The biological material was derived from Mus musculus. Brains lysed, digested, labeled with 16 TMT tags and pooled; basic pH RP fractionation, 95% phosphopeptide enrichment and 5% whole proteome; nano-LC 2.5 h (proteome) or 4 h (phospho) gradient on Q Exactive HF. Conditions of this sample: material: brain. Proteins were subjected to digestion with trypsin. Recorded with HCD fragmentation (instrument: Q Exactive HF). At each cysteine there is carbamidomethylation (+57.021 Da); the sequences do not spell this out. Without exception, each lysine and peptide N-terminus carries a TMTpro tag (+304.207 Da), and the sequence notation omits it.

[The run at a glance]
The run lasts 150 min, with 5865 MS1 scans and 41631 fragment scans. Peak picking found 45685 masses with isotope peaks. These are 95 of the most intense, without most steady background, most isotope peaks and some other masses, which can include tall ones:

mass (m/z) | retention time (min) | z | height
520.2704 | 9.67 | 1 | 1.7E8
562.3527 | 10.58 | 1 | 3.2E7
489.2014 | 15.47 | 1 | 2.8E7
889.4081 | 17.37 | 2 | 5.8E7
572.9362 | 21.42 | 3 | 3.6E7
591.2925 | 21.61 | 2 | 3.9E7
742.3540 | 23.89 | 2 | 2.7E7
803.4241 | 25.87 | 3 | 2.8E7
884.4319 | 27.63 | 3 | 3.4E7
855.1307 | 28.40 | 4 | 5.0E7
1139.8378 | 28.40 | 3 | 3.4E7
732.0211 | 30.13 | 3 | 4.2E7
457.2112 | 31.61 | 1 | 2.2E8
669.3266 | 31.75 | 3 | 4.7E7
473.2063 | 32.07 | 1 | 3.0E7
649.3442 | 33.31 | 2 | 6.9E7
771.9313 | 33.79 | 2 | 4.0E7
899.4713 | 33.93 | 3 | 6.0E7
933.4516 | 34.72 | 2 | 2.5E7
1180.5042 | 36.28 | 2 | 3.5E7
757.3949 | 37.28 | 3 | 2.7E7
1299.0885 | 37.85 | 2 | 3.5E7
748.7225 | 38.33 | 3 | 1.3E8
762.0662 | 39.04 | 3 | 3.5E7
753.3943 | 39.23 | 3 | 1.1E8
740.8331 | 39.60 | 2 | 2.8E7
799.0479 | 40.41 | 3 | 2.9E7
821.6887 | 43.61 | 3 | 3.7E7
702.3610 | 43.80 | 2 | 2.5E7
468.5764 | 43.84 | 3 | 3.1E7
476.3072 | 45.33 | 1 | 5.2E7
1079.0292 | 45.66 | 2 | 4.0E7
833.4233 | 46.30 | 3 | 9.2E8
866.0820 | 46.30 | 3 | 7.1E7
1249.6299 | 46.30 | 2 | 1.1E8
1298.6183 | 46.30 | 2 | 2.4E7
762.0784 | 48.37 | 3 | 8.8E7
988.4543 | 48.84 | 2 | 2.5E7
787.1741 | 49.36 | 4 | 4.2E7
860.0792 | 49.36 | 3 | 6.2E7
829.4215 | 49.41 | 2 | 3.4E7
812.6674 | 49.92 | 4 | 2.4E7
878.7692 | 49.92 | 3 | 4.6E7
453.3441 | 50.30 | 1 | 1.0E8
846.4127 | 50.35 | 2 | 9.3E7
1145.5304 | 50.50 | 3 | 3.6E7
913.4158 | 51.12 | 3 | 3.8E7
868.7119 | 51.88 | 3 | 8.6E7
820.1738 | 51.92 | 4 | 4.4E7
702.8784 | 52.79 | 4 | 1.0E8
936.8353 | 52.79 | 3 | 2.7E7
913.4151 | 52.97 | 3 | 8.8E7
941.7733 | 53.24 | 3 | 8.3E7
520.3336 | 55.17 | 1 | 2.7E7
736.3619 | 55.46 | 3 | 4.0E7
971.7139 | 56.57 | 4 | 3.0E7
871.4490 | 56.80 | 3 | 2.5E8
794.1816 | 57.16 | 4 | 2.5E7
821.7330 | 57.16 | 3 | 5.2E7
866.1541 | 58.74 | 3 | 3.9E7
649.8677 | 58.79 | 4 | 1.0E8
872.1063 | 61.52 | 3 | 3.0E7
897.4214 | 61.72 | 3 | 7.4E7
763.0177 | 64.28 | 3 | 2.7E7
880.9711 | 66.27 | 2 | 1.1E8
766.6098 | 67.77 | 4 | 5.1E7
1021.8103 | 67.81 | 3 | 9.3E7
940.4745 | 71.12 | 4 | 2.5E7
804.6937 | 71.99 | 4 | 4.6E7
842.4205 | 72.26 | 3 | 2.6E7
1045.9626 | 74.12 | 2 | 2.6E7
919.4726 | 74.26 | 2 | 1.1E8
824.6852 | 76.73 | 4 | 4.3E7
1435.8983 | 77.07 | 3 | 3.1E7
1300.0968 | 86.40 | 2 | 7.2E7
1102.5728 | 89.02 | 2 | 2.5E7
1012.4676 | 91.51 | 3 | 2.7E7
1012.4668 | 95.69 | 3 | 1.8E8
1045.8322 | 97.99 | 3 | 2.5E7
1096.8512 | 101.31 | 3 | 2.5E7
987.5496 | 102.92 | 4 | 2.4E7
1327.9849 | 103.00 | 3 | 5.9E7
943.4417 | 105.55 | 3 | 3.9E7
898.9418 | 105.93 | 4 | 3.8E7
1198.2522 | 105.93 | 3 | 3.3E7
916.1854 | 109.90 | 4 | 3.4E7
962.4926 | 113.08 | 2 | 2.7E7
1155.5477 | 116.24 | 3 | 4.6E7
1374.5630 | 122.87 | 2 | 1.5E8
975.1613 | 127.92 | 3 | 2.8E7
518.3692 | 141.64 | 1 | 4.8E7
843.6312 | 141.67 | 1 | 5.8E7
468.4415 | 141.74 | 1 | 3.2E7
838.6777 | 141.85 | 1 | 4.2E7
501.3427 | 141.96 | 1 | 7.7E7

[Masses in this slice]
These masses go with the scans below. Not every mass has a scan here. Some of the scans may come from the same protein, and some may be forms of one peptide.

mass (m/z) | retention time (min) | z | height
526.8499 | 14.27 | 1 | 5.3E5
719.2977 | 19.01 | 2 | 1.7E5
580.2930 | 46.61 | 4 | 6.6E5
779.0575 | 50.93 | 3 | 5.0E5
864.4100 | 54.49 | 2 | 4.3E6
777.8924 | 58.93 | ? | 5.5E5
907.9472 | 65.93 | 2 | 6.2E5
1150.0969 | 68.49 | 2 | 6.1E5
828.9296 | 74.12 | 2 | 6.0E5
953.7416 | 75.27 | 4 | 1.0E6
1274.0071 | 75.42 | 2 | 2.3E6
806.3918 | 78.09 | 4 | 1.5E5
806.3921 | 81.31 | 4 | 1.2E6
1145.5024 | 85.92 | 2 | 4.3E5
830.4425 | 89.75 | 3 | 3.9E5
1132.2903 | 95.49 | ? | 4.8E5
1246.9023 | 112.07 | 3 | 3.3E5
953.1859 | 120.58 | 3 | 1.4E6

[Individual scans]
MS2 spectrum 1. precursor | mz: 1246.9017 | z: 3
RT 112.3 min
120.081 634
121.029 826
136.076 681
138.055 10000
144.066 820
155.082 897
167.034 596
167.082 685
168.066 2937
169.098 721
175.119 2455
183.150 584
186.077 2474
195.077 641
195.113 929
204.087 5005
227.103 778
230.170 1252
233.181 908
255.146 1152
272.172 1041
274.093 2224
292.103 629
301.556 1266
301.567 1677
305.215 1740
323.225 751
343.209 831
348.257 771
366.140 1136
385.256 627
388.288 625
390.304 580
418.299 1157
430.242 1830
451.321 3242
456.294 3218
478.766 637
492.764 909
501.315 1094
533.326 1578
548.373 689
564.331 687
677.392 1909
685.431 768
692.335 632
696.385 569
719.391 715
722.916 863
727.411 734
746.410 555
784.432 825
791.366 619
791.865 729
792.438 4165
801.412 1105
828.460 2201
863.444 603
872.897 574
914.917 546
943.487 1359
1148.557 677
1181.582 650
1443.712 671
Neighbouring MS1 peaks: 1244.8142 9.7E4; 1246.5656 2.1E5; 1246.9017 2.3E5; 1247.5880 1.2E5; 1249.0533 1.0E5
Leading candidate: LDGET(ph)ASDSESRAETAPLPTS(ph)VDDTPEVLNR selected as M+2
Estimated confidence: speculative, 10%
Could also be: LDGET(ph)ASDS(ph)ESRAETAPLPTSVDDTPEVLNR selected as M+2, speculative, 10%; LDGET(ph)ASDSESRAETAPLPT(ph)SVDDTPEVLNR selected as M+2, speculative, 5%; LDGET(ph)ASDSESRAET(ph)APLPTSVDDTPEVLNR selected as M+2, speculative, 5%; another sequence or form, fair, 70%
The fragments leave the site open.
Peak labels for the first candidate: 175.119 y1, 828.460 y7, 305.215 tag ion, 533.326 b2, 943.487 y8, 418.299 b1, 501.315 y4, 727.411 y6, 719.391 b4, 390.304 a1

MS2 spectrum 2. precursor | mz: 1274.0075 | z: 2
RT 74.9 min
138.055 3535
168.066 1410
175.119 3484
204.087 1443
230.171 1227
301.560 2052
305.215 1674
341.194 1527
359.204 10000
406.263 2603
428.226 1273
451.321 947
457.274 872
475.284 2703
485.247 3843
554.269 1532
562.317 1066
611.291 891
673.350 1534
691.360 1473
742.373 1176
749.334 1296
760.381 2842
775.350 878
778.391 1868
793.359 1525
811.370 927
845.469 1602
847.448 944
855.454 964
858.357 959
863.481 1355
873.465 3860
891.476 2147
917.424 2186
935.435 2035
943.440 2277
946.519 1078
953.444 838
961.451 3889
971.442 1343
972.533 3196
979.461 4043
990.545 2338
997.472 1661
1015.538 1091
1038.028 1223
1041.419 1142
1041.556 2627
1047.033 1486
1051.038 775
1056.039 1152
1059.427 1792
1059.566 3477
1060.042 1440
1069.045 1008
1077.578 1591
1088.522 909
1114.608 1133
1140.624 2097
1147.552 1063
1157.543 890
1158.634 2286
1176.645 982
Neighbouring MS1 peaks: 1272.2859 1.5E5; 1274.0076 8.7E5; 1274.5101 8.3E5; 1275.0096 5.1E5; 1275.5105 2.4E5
Leading candidate: TS(ph)SESIVSVPAS(ph)S(ph)TSGS(ph)PSR
Estimated confidence: speculative, 30%
Could also be: TSS(ph)ESIVSVPAS(ph)S(ph)TSGS(ph)PSR, speculative, 20%; TS(ph)SESIVSVPASS(ph)T(ph)SGS(ph)PSR, speculative, 10%; TS(ph)SESIVSVPAS(ph)ST(ph)SGS(ph)PSR, speculative, 10%; another sequence or form, speculative, 30%
The fragments leave the site open.
Peak labels for the first candidate: 359.204 y3, 485.247 y5-H3PO4, 175.119 y1, 475.284 b2-H3PO4, 406.263 b1, 990.545 b7-H3PO4, 891.476 b6-H3PO4, 778.391 b5-H3PO4, 305.215 tag ion, 1077.578 b8-H3PO4, 341.194 y3-H2O, 691.360 b4-H3PO4, 971.442 b6-H2O, 428.226 y4-H3PO4, 562.317 b3-H3PO4, 1176.645 b9-H3PO4, 858.357 b5-H2O, 1088.522 b7, 1157.543 b8-H2O

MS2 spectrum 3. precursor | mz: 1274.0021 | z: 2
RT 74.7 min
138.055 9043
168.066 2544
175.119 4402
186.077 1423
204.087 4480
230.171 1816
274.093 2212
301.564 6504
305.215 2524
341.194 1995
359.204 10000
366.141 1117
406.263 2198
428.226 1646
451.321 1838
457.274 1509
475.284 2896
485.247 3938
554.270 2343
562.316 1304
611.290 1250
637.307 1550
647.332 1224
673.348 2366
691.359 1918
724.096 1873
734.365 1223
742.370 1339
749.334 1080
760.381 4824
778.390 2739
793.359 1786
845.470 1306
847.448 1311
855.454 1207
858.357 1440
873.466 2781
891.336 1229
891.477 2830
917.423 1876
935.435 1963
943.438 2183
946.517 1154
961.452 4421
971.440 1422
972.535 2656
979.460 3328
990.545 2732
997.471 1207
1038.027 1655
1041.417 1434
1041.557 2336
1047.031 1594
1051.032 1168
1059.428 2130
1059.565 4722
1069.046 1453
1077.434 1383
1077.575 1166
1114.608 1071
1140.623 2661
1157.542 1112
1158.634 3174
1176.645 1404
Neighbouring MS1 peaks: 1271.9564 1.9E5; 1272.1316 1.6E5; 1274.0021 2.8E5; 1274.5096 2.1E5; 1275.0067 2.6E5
Leading candidate: TSS(ph)ESIVSVPAS(ph)S(ph)TSGS(ph)PSR
Estimated confidence: good, 95%
Could also be: none close
Peak labels: 359.204 y3, 175.119 y1, 485.247 y5-H3PO4, 475.284 b2-H2O, 891.477 b6-H3PO4, 778.390 b5-H3PO4, 990.545 b7-H3PO4, 305.215 tag ion, 406.263 b1, 341.194 y3-H2O, 691.359 b4-H3PO4, 428.226 y4-H3PO4, 858.357 b5-H2O, 971.440 b6-H2O, 1176.645 b9-H3PO4, 562.316 b3-H3PO4, 1077.575 b8-H3PO4, 1157.542 b8-H2O

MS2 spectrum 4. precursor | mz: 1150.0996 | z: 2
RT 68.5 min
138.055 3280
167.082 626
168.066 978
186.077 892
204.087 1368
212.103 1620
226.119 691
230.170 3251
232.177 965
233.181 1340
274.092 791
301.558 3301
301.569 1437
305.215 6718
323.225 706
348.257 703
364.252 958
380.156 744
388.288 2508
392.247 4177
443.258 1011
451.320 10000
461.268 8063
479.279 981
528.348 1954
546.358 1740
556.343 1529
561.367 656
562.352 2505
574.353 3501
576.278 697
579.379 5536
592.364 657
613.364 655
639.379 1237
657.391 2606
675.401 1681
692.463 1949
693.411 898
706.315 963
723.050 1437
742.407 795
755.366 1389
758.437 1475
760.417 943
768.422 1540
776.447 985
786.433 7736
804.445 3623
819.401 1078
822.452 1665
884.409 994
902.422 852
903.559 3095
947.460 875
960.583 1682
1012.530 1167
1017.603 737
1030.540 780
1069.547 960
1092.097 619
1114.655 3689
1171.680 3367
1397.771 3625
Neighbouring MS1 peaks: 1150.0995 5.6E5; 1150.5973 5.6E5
Leading candidate: SSIT(ph)EPEGPGGPNIQK
Estimated confidence: good, 95%
Could also be: none close
Peak labels: 451.320 y1, 461.268 b2-H2O, 305.215 tag ion, 579.379 y2, 392.247 b1, 1114.655 y8, 1397.771 y11, 804.445 b5-H3PO4, 574.353 b3-H2O, 1171.680 y9, 903.559 y5, 562.352 y2-NH3, 692.463 y3, 960.583 y6, 675.401 b4-H3PO4, 212.103 int PN, 755.366 b4-H2O, 884.409 b5-H2O, 479.279 b2, 364.252 a1, 902.422 b5, 1030.540 b7-H3PO4, 1017.603 y7, 592.364 b3, 561.367 y2-H2O

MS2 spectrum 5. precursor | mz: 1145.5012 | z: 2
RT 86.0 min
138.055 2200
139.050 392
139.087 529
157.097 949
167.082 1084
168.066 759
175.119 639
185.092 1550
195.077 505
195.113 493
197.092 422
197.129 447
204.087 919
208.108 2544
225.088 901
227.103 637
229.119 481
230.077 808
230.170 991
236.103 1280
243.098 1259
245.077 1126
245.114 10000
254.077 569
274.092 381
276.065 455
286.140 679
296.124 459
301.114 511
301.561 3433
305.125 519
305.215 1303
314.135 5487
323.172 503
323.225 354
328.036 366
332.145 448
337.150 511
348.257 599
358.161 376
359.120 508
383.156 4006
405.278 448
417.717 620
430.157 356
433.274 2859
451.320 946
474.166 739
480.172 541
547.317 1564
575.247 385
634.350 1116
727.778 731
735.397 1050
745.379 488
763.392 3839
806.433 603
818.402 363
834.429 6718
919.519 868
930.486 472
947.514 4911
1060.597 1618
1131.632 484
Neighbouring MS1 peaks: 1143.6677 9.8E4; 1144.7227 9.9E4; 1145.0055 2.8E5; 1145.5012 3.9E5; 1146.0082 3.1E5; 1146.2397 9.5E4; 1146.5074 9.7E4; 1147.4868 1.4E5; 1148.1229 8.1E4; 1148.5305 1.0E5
Leading candidate: QNSEALIANDELDCS(ph)PE selected as M+1
Estimated confidence: firm, 98%
Could also be: none close
Peak labels: 245.114 y2, 834.429 b5, 314.135 y3-H3PO4, 947.514 b6, 763.392 b4, 433.274 b1, 1060.597 b7, 547.317 b2, 305.215 tag ion, 245.077 int DE, 634.350 b3, 735.397 a4, 919.519 a6, 230.077 int ND, 474.166 y4-H3PO4, 227.103 y2-H2O, 806.433 a5, 301.114 int AND, 359.120 int NDE, 745.379 b4-H2O, 1131.632 b8, 229.119 int LD, 930.486 b6-NH3, 276.065 int DC, 405.278 a1, 358.161 int DEL, 328.036 int CS(ph), 430.157 int ANDE

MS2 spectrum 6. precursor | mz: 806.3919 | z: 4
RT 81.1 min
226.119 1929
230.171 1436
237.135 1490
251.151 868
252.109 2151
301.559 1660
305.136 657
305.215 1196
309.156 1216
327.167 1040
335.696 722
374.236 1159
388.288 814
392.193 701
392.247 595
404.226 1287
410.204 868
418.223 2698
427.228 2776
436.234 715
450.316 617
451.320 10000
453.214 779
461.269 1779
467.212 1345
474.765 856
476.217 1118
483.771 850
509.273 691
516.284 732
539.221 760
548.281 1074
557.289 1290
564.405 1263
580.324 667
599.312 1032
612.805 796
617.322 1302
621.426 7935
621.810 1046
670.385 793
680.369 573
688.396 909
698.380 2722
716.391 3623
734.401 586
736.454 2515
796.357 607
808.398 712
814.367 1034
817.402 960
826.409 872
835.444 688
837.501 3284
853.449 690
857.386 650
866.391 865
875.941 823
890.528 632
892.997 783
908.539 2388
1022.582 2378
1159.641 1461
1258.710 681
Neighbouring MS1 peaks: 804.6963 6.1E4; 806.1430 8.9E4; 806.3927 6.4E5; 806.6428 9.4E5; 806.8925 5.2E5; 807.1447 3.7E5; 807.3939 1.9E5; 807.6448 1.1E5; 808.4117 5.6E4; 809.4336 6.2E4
Leading candidate: SS(ph)SS(ph)VHLM(ox)EPQTTVVHNATDGIK
Estimated confidence: speculative, 25%
Could also be: SS(ph)S(ph)SVHLM(ox)EPQTTVVHNATDGIK, speculative, 20%; SSS(ph)S(ph)VHLM(ox)EPQTTVVHNATDGIK, speculative, 15%; S(ph)SSS(ph)VHLM(ox)EPQTTVVHNATDGIK, speculative, 10%; another sequence or form, speculative, 30%
The fragments leave the site open.
Peak labels for the first candidate: 451.320 y1, 621.426 y3, 837.501 y5, 736.454 y4, 908.539 y6, 1022.582 y7, 252.109 int HN, 226.119 int PQ, 461.269 b2-H3PO4, 237.135 int VH, 1159.641 y8, 564.405 y2, 309.156 int PQT-H2O, 305.215 tag ion, 476.217 b6-H3PO4(2+), 327.167 int PQT, 814.367 b5-H3PO4, 251.151 int HL, 670.385 y10-H2O(2+), 892.997 y14(2+), 1258.710 y9, 580.324 y8(2+), 890.528 y6-H2O, 392.247 b1

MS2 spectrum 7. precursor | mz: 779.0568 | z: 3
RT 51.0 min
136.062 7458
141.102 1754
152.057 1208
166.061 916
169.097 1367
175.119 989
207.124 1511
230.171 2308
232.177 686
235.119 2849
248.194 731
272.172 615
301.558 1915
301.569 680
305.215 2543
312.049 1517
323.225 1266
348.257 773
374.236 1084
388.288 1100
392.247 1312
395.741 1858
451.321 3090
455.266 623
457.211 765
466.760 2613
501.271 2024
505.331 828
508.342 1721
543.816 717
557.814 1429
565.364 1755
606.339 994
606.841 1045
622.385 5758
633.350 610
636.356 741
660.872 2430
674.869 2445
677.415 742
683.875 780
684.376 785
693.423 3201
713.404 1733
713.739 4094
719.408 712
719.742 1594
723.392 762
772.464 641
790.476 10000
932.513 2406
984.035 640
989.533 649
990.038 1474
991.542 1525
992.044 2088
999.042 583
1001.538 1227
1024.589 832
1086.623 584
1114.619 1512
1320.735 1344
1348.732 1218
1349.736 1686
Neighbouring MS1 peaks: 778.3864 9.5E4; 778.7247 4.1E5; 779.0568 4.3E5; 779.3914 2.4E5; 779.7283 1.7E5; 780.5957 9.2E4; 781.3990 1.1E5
Leading candidate: SLS(ph)RS(ph)N(deam)SLPHPAGGGK selected as M+1
Estimated confidence: fair, 70%
Could also be: SLS(ph)RS(ph)NSLPHPAGGGK selected as M+2, speculative, 5%; SLS(ph)RSNS(ph)LPHPAGGGK selected as M+2, speculative, 5%; SLSRS(ph)NS(ph)LPHPAGGGK selected as M+2, speculative, 5%
Peak labels for the first candidate: 790.476 y6, 622.385 y4, 693.423 y5, 451.321 y1, 305.215 tag ion, 395.741 y6(2+), 565.364 y3, 508.342 y2, 392.247 b1, 1024.589 y8, 505.331 b2

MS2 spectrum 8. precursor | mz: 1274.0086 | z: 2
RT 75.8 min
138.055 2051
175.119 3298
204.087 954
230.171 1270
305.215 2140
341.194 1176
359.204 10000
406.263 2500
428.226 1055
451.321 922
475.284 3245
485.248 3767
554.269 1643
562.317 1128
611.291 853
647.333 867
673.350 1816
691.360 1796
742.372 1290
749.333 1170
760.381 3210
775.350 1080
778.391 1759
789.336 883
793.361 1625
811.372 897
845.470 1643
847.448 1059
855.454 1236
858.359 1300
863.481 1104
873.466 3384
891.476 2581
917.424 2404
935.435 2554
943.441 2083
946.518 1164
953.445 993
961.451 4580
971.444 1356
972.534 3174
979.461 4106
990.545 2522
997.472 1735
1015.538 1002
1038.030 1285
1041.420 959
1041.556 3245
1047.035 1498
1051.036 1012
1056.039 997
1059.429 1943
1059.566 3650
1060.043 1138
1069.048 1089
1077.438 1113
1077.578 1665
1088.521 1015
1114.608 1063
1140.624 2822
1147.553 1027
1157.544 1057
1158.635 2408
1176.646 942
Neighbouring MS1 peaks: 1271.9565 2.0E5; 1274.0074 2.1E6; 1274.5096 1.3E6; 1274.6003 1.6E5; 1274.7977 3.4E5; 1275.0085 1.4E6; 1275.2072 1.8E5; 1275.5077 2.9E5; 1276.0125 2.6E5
Leading candidate: unidentified

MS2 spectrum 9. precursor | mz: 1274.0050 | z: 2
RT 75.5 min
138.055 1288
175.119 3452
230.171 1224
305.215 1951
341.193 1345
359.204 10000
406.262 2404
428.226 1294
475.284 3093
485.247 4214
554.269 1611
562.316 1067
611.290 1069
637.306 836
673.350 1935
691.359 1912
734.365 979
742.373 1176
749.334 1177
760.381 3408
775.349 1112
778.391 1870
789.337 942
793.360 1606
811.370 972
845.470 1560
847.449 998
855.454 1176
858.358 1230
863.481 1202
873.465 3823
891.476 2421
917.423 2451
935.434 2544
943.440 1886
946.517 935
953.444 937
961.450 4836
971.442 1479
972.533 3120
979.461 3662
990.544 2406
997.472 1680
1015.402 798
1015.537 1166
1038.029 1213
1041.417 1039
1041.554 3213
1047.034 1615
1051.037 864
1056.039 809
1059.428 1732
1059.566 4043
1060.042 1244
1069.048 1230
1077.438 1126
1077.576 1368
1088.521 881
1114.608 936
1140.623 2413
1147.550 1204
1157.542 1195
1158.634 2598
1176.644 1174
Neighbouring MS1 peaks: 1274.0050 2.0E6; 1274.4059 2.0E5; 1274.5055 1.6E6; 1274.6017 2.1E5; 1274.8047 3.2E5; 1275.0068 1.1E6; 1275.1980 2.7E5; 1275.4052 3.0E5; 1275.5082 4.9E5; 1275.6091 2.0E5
Leading candidate: unassigned

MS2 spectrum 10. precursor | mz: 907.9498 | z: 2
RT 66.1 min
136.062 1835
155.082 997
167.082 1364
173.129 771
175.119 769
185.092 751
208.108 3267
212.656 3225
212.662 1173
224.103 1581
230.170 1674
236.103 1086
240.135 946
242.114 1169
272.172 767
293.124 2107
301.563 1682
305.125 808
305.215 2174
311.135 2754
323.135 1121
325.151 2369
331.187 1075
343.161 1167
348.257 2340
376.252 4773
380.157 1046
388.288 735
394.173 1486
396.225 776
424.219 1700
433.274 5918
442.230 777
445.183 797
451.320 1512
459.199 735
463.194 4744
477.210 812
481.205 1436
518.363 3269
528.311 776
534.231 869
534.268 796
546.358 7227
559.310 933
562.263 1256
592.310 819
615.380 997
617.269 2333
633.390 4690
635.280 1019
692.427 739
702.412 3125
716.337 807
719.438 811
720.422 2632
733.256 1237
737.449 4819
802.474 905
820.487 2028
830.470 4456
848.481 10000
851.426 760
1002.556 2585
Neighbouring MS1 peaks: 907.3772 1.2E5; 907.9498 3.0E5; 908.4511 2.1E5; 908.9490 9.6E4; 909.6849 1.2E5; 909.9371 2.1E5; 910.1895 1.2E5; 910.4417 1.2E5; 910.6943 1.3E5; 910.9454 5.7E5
Leading candidate: AGISSQPGSS(ph)PSGTVV
Estimated confidence: good, 95%
Could also be: none close
Peak labels: 848.481 b6, 546.358 b3, 433.274 b2, 376.252 b1, 633.390 b4, 830.470 b6-H2O, 518.363 a3, 702.412 b5-H2O, 720.422 b5, 1002.556 b8, 348.257 a1, 305.215 tag ion, 820.487 a6, 224.103 int PGS-H2O, 167.082 int PS-H2O, 242.114 int PGS, 343.161 int PSGT, 615.380 b4-H2O, 155.082 int PG, 559.310 y6, 442.230 int PSGTV, 185.092 int PS, 692.427 a5

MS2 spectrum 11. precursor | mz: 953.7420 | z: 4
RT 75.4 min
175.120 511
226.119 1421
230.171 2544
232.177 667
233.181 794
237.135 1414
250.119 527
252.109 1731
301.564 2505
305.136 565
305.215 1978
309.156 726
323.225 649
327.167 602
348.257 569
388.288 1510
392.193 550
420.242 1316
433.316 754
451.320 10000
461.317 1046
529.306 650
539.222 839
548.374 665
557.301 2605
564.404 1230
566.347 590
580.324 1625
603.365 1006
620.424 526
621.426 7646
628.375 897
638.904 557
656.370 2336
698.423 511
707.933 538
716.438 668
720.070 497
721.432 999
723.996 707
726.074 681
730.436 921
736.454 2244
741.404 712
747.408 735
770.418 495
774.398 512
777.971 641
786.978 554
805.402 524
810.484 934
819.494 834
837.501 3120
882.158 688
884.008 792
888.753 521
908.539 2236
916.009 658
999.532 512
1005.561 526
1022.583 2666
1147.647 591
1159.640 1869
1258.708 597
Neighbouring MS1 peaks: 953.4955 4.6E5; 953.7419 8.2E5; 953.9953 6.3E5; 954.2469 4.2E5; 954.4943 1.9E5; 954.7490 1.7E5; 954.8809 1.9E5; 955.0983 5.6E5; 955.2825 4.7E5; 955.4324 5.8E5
Leading candidate: RKS(ph)SSSVHLM(ox)EPQT(ph)TVVHNATDGIK selected as M+1
Estimated confidence: speculative, 15%
Could also be: RKSS(ph)SSVHLM(ox)EPQT(ph)TVVHNATDGIK selected as M+1, speculative, 10%; RKSSSS(ph)VHLM(ox)EPQT(ph)TVVHNATDGIK selected as M+1, speculative, 10%; RKS(ph)SSSVHLM(ox)EPQTT(ph)VVHNATDGIK selected as M+1, speculative, 10%; another sequence or form, tentative, 55%
The fragments leave the site open.
Peak labels for the first candidate: 451.320 y1, 621.426 y3, 837.501 y5, 1022.583 y7, 736.454 y4, 908.539 y6, 305.215 tag ion, 1159.640 y8, 252.109 int HN, 580.324 y8(2+), 226.119 int PQ, 237.135 int VH, 420.242 y9(3+), 564.404 y2, 461.317 b1, 730.436 b8-H3PO4(2+), 819.494 y5-H2O, 1258.708 y9, 1147.647 b4, 786.978 b9-H3PO4(2+), 1005.561 y7-NH3, 770.418 b8-H2O(2+)

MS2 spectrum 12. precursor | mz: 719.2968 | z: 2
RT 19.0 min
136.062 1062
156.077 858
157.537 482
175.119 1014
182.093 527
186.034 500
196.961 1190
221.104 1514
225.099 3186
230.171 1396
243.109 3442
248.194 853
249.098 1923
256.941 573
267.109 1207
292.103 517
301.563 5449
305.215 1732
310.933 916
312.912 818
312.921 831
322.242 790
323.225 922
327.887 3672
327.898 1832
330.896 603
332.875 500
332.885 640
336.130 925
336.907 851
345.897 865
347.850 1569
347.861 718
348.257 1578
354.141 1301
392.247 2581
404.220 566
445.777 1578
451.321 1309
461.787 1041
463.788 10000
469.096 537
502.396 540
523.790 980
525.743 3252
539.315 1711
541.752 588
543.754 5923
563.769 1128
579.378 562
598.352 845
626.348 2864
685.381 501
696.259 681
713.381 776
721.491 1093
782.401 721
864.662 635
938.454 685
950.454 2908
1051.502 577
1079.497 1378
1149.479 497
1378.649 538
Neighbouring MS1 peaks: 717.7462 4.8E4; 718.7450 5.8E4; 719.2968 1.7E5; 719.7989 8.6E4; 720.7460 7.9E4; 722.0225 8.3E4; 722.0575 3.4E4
Leading candidate: SFSSS(ph)ADEHS
Estimated confidence: good, 90%
Could also be: SFSSSADEHS(ph), speculative, 5%
The fragments leave the site open.
Peak labels for the first candidate: 243.109 y2, 225.099 y2-H2O, 626.348 b3, 392.247 b1, 305.215 tag ion, 539.315 b2, 354.141 y3-H2O, 598.352 a3, 713.381 b4, 782.401 b5-H3PO4, 685.381 a4

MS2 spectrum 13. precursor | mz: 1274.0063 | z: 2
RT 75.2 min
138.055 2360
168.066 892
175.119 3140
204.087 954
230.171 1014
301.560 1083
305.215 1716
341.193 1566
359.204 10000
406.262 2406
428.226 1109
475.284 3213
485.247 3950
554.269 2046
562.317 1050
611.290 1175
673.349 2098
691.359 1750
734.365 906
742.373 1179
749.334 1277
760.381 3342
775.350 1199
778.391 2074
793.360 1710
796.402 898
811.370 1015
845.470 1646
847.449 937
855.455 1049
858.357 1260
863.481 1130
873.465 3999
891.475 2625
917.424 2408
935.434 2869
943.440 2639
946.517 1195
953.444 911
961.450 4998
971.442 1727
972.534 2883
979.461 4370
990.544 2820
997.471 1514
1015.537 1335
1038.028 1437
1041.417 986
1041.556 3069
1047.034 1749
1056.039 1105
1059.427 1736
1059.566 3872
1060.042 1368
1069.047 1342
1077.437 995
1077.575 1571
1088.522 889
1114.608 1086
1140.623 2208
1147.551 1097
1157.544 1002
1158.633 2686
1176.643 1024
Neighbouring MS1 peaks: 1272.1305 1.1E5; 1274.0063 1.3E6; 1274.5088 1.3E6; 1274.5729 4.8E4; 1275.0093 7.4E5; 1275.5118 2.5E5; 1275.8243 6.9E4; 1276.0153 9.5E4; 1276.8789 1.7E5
Same precursor as scan 3. A modification may sit on another residue here, which would move the fragments between the two sites. The peaks in common include that scan's b1, y1 and y3.
Leading candidate: TS(ph)SESIVSVPAS(ph)S(ph)TSGS(ph)PSR
Estimated confidence: tentative, 55%
Could also be: TSS(ph)ESIVSVPAS(ph)S(ph)TSGS(ph)PSR, speculative, 35%
The fragments leave the site open.
Peak labels for the first candidate: 359.204 y3, 485.247 y5-H3PO4, 475.284 b2-H3PO4, 175.119 y1, 990.544 b7-H3PO4, 891.475 b6-H3PO4, 406.262 b1, 778.391 b5-H3PO4, 691.359 b4-H3PO4, 971.442 b6-H2O, 305.215 tag ion, 1077.575 b8-H3PO4, 341.193 y3-H2O, 858.357 b5-H2O, 428.226 y4-H3PO4, 562.317 b3-H3PO4, 1176.643 b9-H3PO4, 1157.544 b8-H2O, 1088.522 b7

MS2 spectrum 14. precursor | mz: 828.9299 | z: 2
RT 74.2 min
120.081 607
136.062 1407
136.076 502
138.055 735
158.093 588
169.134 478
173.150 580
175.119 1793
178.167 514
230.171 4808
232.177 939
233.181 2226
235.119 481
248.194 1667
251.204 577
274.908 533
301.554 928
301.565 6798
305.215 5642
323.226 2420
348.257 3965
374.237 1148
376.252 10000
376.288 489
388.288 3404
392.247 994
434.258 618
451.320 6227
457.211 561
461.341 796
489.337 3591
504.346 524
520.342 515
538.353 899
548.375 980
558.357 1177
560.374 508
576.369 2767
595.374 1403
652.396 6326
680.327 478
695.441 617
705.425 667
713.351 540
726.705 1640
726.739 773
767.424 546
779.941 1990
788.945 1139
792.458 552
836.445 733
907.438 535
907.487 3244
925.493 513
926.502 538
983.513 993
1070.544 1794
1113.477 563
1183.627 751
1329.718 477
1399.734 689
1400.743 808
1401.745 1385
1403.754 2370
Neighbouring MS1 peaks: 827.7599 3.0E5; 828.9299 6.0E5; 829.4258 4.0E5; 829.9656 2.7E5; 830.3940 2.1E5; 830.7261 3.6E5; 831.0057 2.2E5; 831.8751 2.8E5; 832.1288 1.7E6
Leading candidate: ALSFS(ph)DGGSK
Estimated confidence: firm, 99%
Could also be: none close
Peak labels: 376.252 b1, 652.396 y4, 451.320 y1, 305.215 tag ion, 348.257 a1, 489.337 b2, 907.487 b6-H3PO4, 576.369 b3, 779.941 precursor-H3PO4(2+), 1070.544 y8-H3PO4, 595.374 y3, 558.357 b3-H2O, 983.513 y7-H3PO4, 548.375 a3, 538.353 y2, 461.341 a2, 1183.627 y9-H3PO4, 836.445 y6-H3PO4, 705.425 b4-H2O, 120.081 imm F, 792.458 b5-H3PO4, 767.424 y5, 520.342 y2-H2O

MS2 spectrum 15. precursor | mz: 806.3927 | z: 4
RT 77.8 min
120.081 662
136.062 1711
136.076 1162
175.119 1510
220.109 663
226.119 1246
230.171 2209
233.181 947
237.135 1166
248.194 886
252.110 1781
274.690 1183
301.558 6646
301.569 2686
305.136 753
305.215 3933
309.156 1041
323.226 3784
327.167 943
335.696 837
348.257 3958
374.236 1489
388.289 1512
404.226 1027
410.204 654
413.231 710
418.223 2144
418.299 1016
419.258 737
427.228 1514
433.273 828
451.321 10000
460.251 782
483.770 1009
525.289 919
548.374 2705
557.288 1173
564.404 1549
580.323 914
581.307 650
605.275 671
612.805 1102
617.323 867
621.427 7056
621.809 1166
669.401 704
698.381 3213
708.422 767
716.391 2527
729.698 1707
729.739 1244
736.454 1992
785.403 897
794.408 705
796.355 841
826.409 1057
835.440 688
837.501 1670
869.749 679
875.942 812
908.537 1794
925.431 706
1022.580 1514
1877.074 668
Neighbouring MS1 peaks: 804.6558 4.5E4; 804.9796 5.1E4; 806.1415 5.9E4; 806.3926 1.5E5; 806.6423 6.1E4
Leading candidate: S(ph)SSS(ph)VHLM(ox)EPQTTVVHNATDGIK
Estimated confidence: speculative, 25%
Could also be: S(ph)SS(ph)SVHLM(ox)EPQTTVVHNATDGIK, speculative, 20%; S(ph)S(ph)SSVHLM(ox)EPQTTVVHNATDGIK, speculative, 20%; SSS(ph)S(ph)VHLM(ox)EPQTTVVHNATDGIK, speculative, 10%; another sequence or form, speculative, 25%
The fragments leave the site open.
Peak labels for the first candidate: 451.321 y1, 621.427 y3, 305.215 tag ion, 736.454 y4, 908.537 y6, 837.501 y5, 564.404 y2, 1022.580 y7, 309.156 int PQT-H2O, 327.167 int PQT, 580.323 y8(2+), 419.258 y5(2+)

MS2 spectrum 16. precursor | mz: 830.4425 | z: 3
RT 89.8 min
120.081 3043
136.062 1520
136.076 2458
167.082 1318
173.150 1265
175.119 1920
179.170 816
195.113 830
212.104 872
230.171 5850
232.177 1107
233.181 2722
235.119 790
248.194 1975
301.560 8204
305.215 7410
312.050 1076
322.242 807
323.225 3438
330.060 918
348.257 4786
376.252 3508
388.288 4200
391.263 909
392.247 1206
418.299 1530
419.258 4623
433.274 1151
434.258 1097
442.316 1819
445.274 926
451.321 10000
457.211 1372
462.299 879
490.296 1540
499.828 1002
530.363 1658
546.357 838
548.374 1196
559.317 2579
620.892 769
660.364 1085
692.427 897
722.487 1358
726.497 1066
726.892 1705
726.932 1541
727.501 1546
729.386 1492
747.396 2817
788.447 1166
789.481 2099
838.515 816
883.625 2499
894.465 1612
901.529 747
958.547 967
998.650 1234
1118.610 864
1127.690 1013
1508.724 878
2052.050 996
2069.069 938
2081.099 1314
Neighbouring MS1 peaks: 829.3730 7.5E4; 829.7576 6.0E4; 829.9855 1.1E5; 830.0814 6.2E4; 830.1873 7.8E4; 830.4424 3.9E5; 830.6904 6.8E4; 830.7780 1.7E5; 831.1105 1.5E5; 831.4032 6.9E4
Leading candidate: NAS(ph)TSFQELEDKK
Estimated confidence: fair, 70%
Could also be: NAST(ph)SFQELEDKK, speculative, 15%; NASTS(ph)FQELEDKK, speculative, 15%
The fragments leave the site open.
Peak labels for the first candidate: 451.321 y1, 305.215 tag ion, 419.258 b1, 120.081 imm F, 747.396 b5-H3PO4, 559.317 b3-H3PO4, 883.625 y2, 442.316 y2(2+), 894.465 b6-H3PO4, 490.296 b2, 998.650 y3, 660.364 b4-H3PO4, 1127.690 y4, 499.828 y3(2+), 391.263 a1, 462.299 a2, 1508.724 b11-H3PO4, 620.892 y5(2+)

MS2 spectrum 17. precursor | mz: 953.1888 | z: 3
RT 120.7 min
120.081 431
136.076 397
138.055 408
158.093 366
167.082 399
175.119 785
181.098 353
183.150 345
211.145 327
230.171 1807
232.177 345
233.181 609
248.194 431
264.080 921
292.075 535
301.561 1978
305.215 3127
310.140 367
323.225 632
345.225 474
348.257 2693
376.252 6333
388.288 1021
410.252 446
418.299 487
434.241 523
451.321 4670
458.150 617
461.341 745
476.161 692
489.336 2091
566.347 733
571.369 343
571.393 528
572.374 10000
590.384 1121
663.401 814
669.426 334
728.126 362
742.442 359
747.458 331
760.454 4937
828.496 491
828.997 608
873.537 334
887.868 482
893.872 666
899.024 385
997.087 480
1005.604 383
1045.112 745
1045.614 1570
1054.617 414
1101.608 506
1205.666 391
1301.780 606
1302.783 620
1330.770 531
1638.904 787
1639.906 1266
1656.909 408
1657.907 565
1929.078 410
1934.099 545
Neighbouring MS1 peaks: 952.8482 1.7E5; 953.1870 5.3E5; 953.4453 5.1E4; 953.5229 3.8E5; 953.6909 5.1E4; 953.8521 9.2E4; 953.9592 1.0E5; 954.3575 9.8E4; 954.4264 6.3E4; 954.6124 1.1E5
Leading candidate: AIT(ph)PPVAS(ph)PVGRPLYLPPDK selected as M+1
Estimated confidence: firm, 98%
Could also be: none close
Peak labels: 572.374 b3-H3PO4, 376.252 b1, 760.454 y4, 451.321 y1, 305.215 tag ion, 348.257 a1, 489.336 b2, 1045.614 y17-H3PO4(2+) M+1, 663.401 y3, 461.341 a2, 1045.112 y17-H3PO4(2+), 566.347 y2, 828.997 y12(2+) M+1, 828.496 y12(2+), 410.252 int PVGR, 136.076 imm Y, 310.140 int PPD, 742.442 y4-H2O, 183.150 int PL-CO, 873.537 y5, 669.426 b4-H3PO4, 211.145 int PL

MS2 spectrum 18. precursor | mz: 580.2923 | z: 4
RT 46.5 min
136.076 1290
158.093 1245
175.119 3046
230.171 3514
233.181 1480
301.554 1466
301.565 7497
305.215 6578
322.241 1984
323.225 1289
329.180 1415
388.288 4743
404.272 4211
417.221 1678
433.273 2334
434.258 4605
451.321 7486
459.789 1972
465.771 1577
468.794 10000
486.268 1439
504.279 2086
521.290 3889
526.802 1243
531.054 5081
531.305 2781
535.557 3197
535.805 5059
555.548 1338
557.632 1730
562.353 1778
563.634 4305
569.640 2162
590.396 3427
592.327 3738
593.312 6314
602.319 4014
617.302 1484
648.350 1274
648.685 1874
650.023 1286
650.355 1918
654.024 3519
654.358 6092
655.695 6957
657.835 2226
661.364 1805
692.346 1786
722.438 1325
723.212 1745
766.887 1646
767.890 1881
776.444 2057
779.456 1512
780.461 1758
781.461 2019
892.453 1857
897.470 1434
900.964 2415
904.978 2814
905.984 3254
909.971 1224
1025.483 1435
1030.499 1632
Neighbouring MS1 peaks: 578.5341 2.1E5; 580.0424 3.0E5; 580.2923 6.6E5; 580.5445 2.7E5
Leading candidate: ESALS(ph)RAS(ph)DESLRK selected as M+1
Estimated confidence: fair, 70%
Could also be: ESALS(ph)RASDES(ph)LRK selected as M+1, speculative, 15%; another sequence or form, speculative, 15%
The fragments leave the site open.
Peak labels for the first candidate: 468.794 y5(2+), 451.321 y1, 305.215 tag ion, 434.258 b1, 404.272 y4(2+), 521.290 b2, 592.327 b3, 590.396 y2-NH3, 459.789 y5-H2O(2+), 465.771 b6-H3PO4(2+), 486.268 int ESLR, 555.548 precursor-H3PO4(4+)

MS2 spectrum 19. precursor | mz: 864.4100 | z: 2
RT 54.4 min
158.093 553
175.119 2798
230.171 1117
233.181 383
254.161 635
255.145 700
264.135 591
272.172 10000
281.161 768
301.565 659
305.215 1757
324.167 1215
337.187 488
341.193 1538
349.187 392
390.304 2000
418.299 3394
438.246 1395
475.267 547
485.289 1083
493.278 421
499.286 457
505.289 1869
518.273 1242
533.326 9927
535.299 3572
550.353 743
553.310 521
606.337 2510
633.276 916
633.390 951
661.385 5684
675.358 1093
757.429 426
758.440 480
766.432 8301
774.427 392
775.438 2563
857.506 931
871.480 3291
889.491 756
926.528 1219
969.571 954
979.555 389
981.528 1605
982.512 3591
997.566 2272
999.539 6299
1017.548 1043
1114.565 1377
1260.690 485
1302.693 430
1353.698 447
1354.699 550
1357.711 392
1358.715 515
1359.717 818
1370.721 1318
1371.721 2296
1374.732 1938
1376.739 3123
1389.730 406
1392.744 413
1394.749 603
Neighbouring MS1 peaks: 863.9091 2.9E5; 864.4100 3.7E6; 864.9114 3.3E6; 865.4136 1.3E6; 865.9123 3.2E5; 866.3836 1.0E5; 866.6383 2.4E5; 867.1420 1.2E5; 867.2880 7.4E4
Leading candidate: LDQPVS(ph)APPS(ph)PR
Estimated confidence: firm, 99%
Could also be: none close
Peak labels: 272.172 y2, 533.326 b2, 661.385 b3, 535.299 y5-H3PO4, 418.299 b1, 175.119 y1, 606.337 y6-H3PO4, 997.566 b7-H3PO4, 390.304 a1, 305.215 tag ion, 341.193 y3-H3PO4, 438.246 y4-H3PO4, 926.528 b6-H3PO4, 633.390 a3, 857.506 b5, 633.276 y5, 255.145 y2-NH3, 254.161 y2-H2O, 158.093 y1-NH3, 758.440 b4

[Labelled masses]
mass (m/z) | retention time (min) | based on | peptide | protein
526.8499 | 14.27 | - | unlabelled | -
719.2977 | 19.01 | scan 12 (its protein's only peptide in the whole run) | SFSSS(ph)ADEHS (site uncertain) | Sgtb (rests on one peptide)
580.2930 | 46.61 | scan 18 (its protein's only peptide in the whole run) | ESALS(ph)RAS(ph)DESLRK selected as M+1 (site uncertain) | Slc20a2 (rests on one peptide)
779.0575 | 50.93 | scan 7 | SLS(ph)RS(ph)N(deam)SLPHPAGGGK selected as M+1 (modification uncertain) | Dmwd
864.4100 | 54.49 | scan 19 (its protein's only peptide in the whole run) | LDQPVS(ph)APPS(ph)PR | Ccdc6 (rests on one peptide)
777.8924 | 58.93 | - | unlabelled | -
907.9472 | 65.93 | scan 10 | AGISSQPGSS(ph)PSGTVV | a variant or close relative of Dmwd
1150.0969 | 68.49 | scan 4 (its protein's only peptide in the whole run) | SSIT(ph)EPEGPGGPNIQK | Ppp1r13b (rests on one peptide)
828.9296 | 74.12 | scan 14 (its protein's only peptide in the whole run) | ALSFS(ph)DGGSK | Lzts1 (rests on one peptide)
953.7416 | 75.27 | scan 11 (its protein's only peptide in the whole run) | RKS(ph)SSSVHLM(ox)EPQT(ph)TVVHNATDGIK selected as M+1 (only a guess) | Camk2g, if the peptide is right (rests on one peptide)
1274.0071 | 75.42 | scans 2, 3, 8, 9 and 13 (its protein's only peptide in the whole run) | TSS(ph)ESIVSVPAS(ph)S(ph)TSGS(ph)PSR | Ablim2 (rests on one peptide)
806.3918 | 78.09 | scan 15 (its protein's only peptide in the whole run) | S(ph)SSS(ph)VHLM(ox)EPQTTVVHNATDGIK (only a guess) | Camk2g, if the peptide is right (rests on one peptide)
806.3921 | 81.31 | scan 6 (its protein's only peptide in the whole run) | SS(ph)SS(ph)VHLM(ox)EPQTTVVHNATDGIK (only a guess) | Camk2g, if the peptide is right (rests on one peptide)
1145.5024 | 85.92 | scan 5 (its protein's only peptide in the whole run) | QNSEALIANDELDCS(ph)PE selected as M+1 | Slc7a14 (rests on one peptide)
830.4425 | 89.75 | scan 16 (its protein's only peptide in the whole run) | NAS(ph)TSFQELEDKK (site uncertain) | Dnajc2 (rests on one peptide)
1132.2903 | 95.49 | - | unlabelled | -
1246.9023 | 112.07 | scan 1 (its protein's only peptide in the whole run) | LDGET(ph)ASDSESRAETAPLPTS(ph)VDDTPEVLNR selected as M+2 (only a guess) | Cds2, if the peptide is right (rests on one peptide)
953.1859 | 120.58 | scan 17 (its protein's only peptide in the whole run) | AIT(ph)PPVAS(ph)PVGRPLYLPPDK selected as M+1 | Trappc14 (rests on one peptide)

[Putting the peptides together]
- Scans 7 and 10: 2 peptides of Dystrophia myotonica WD repeat-containing protein (Dmwd, Q08274) or of its close relatives.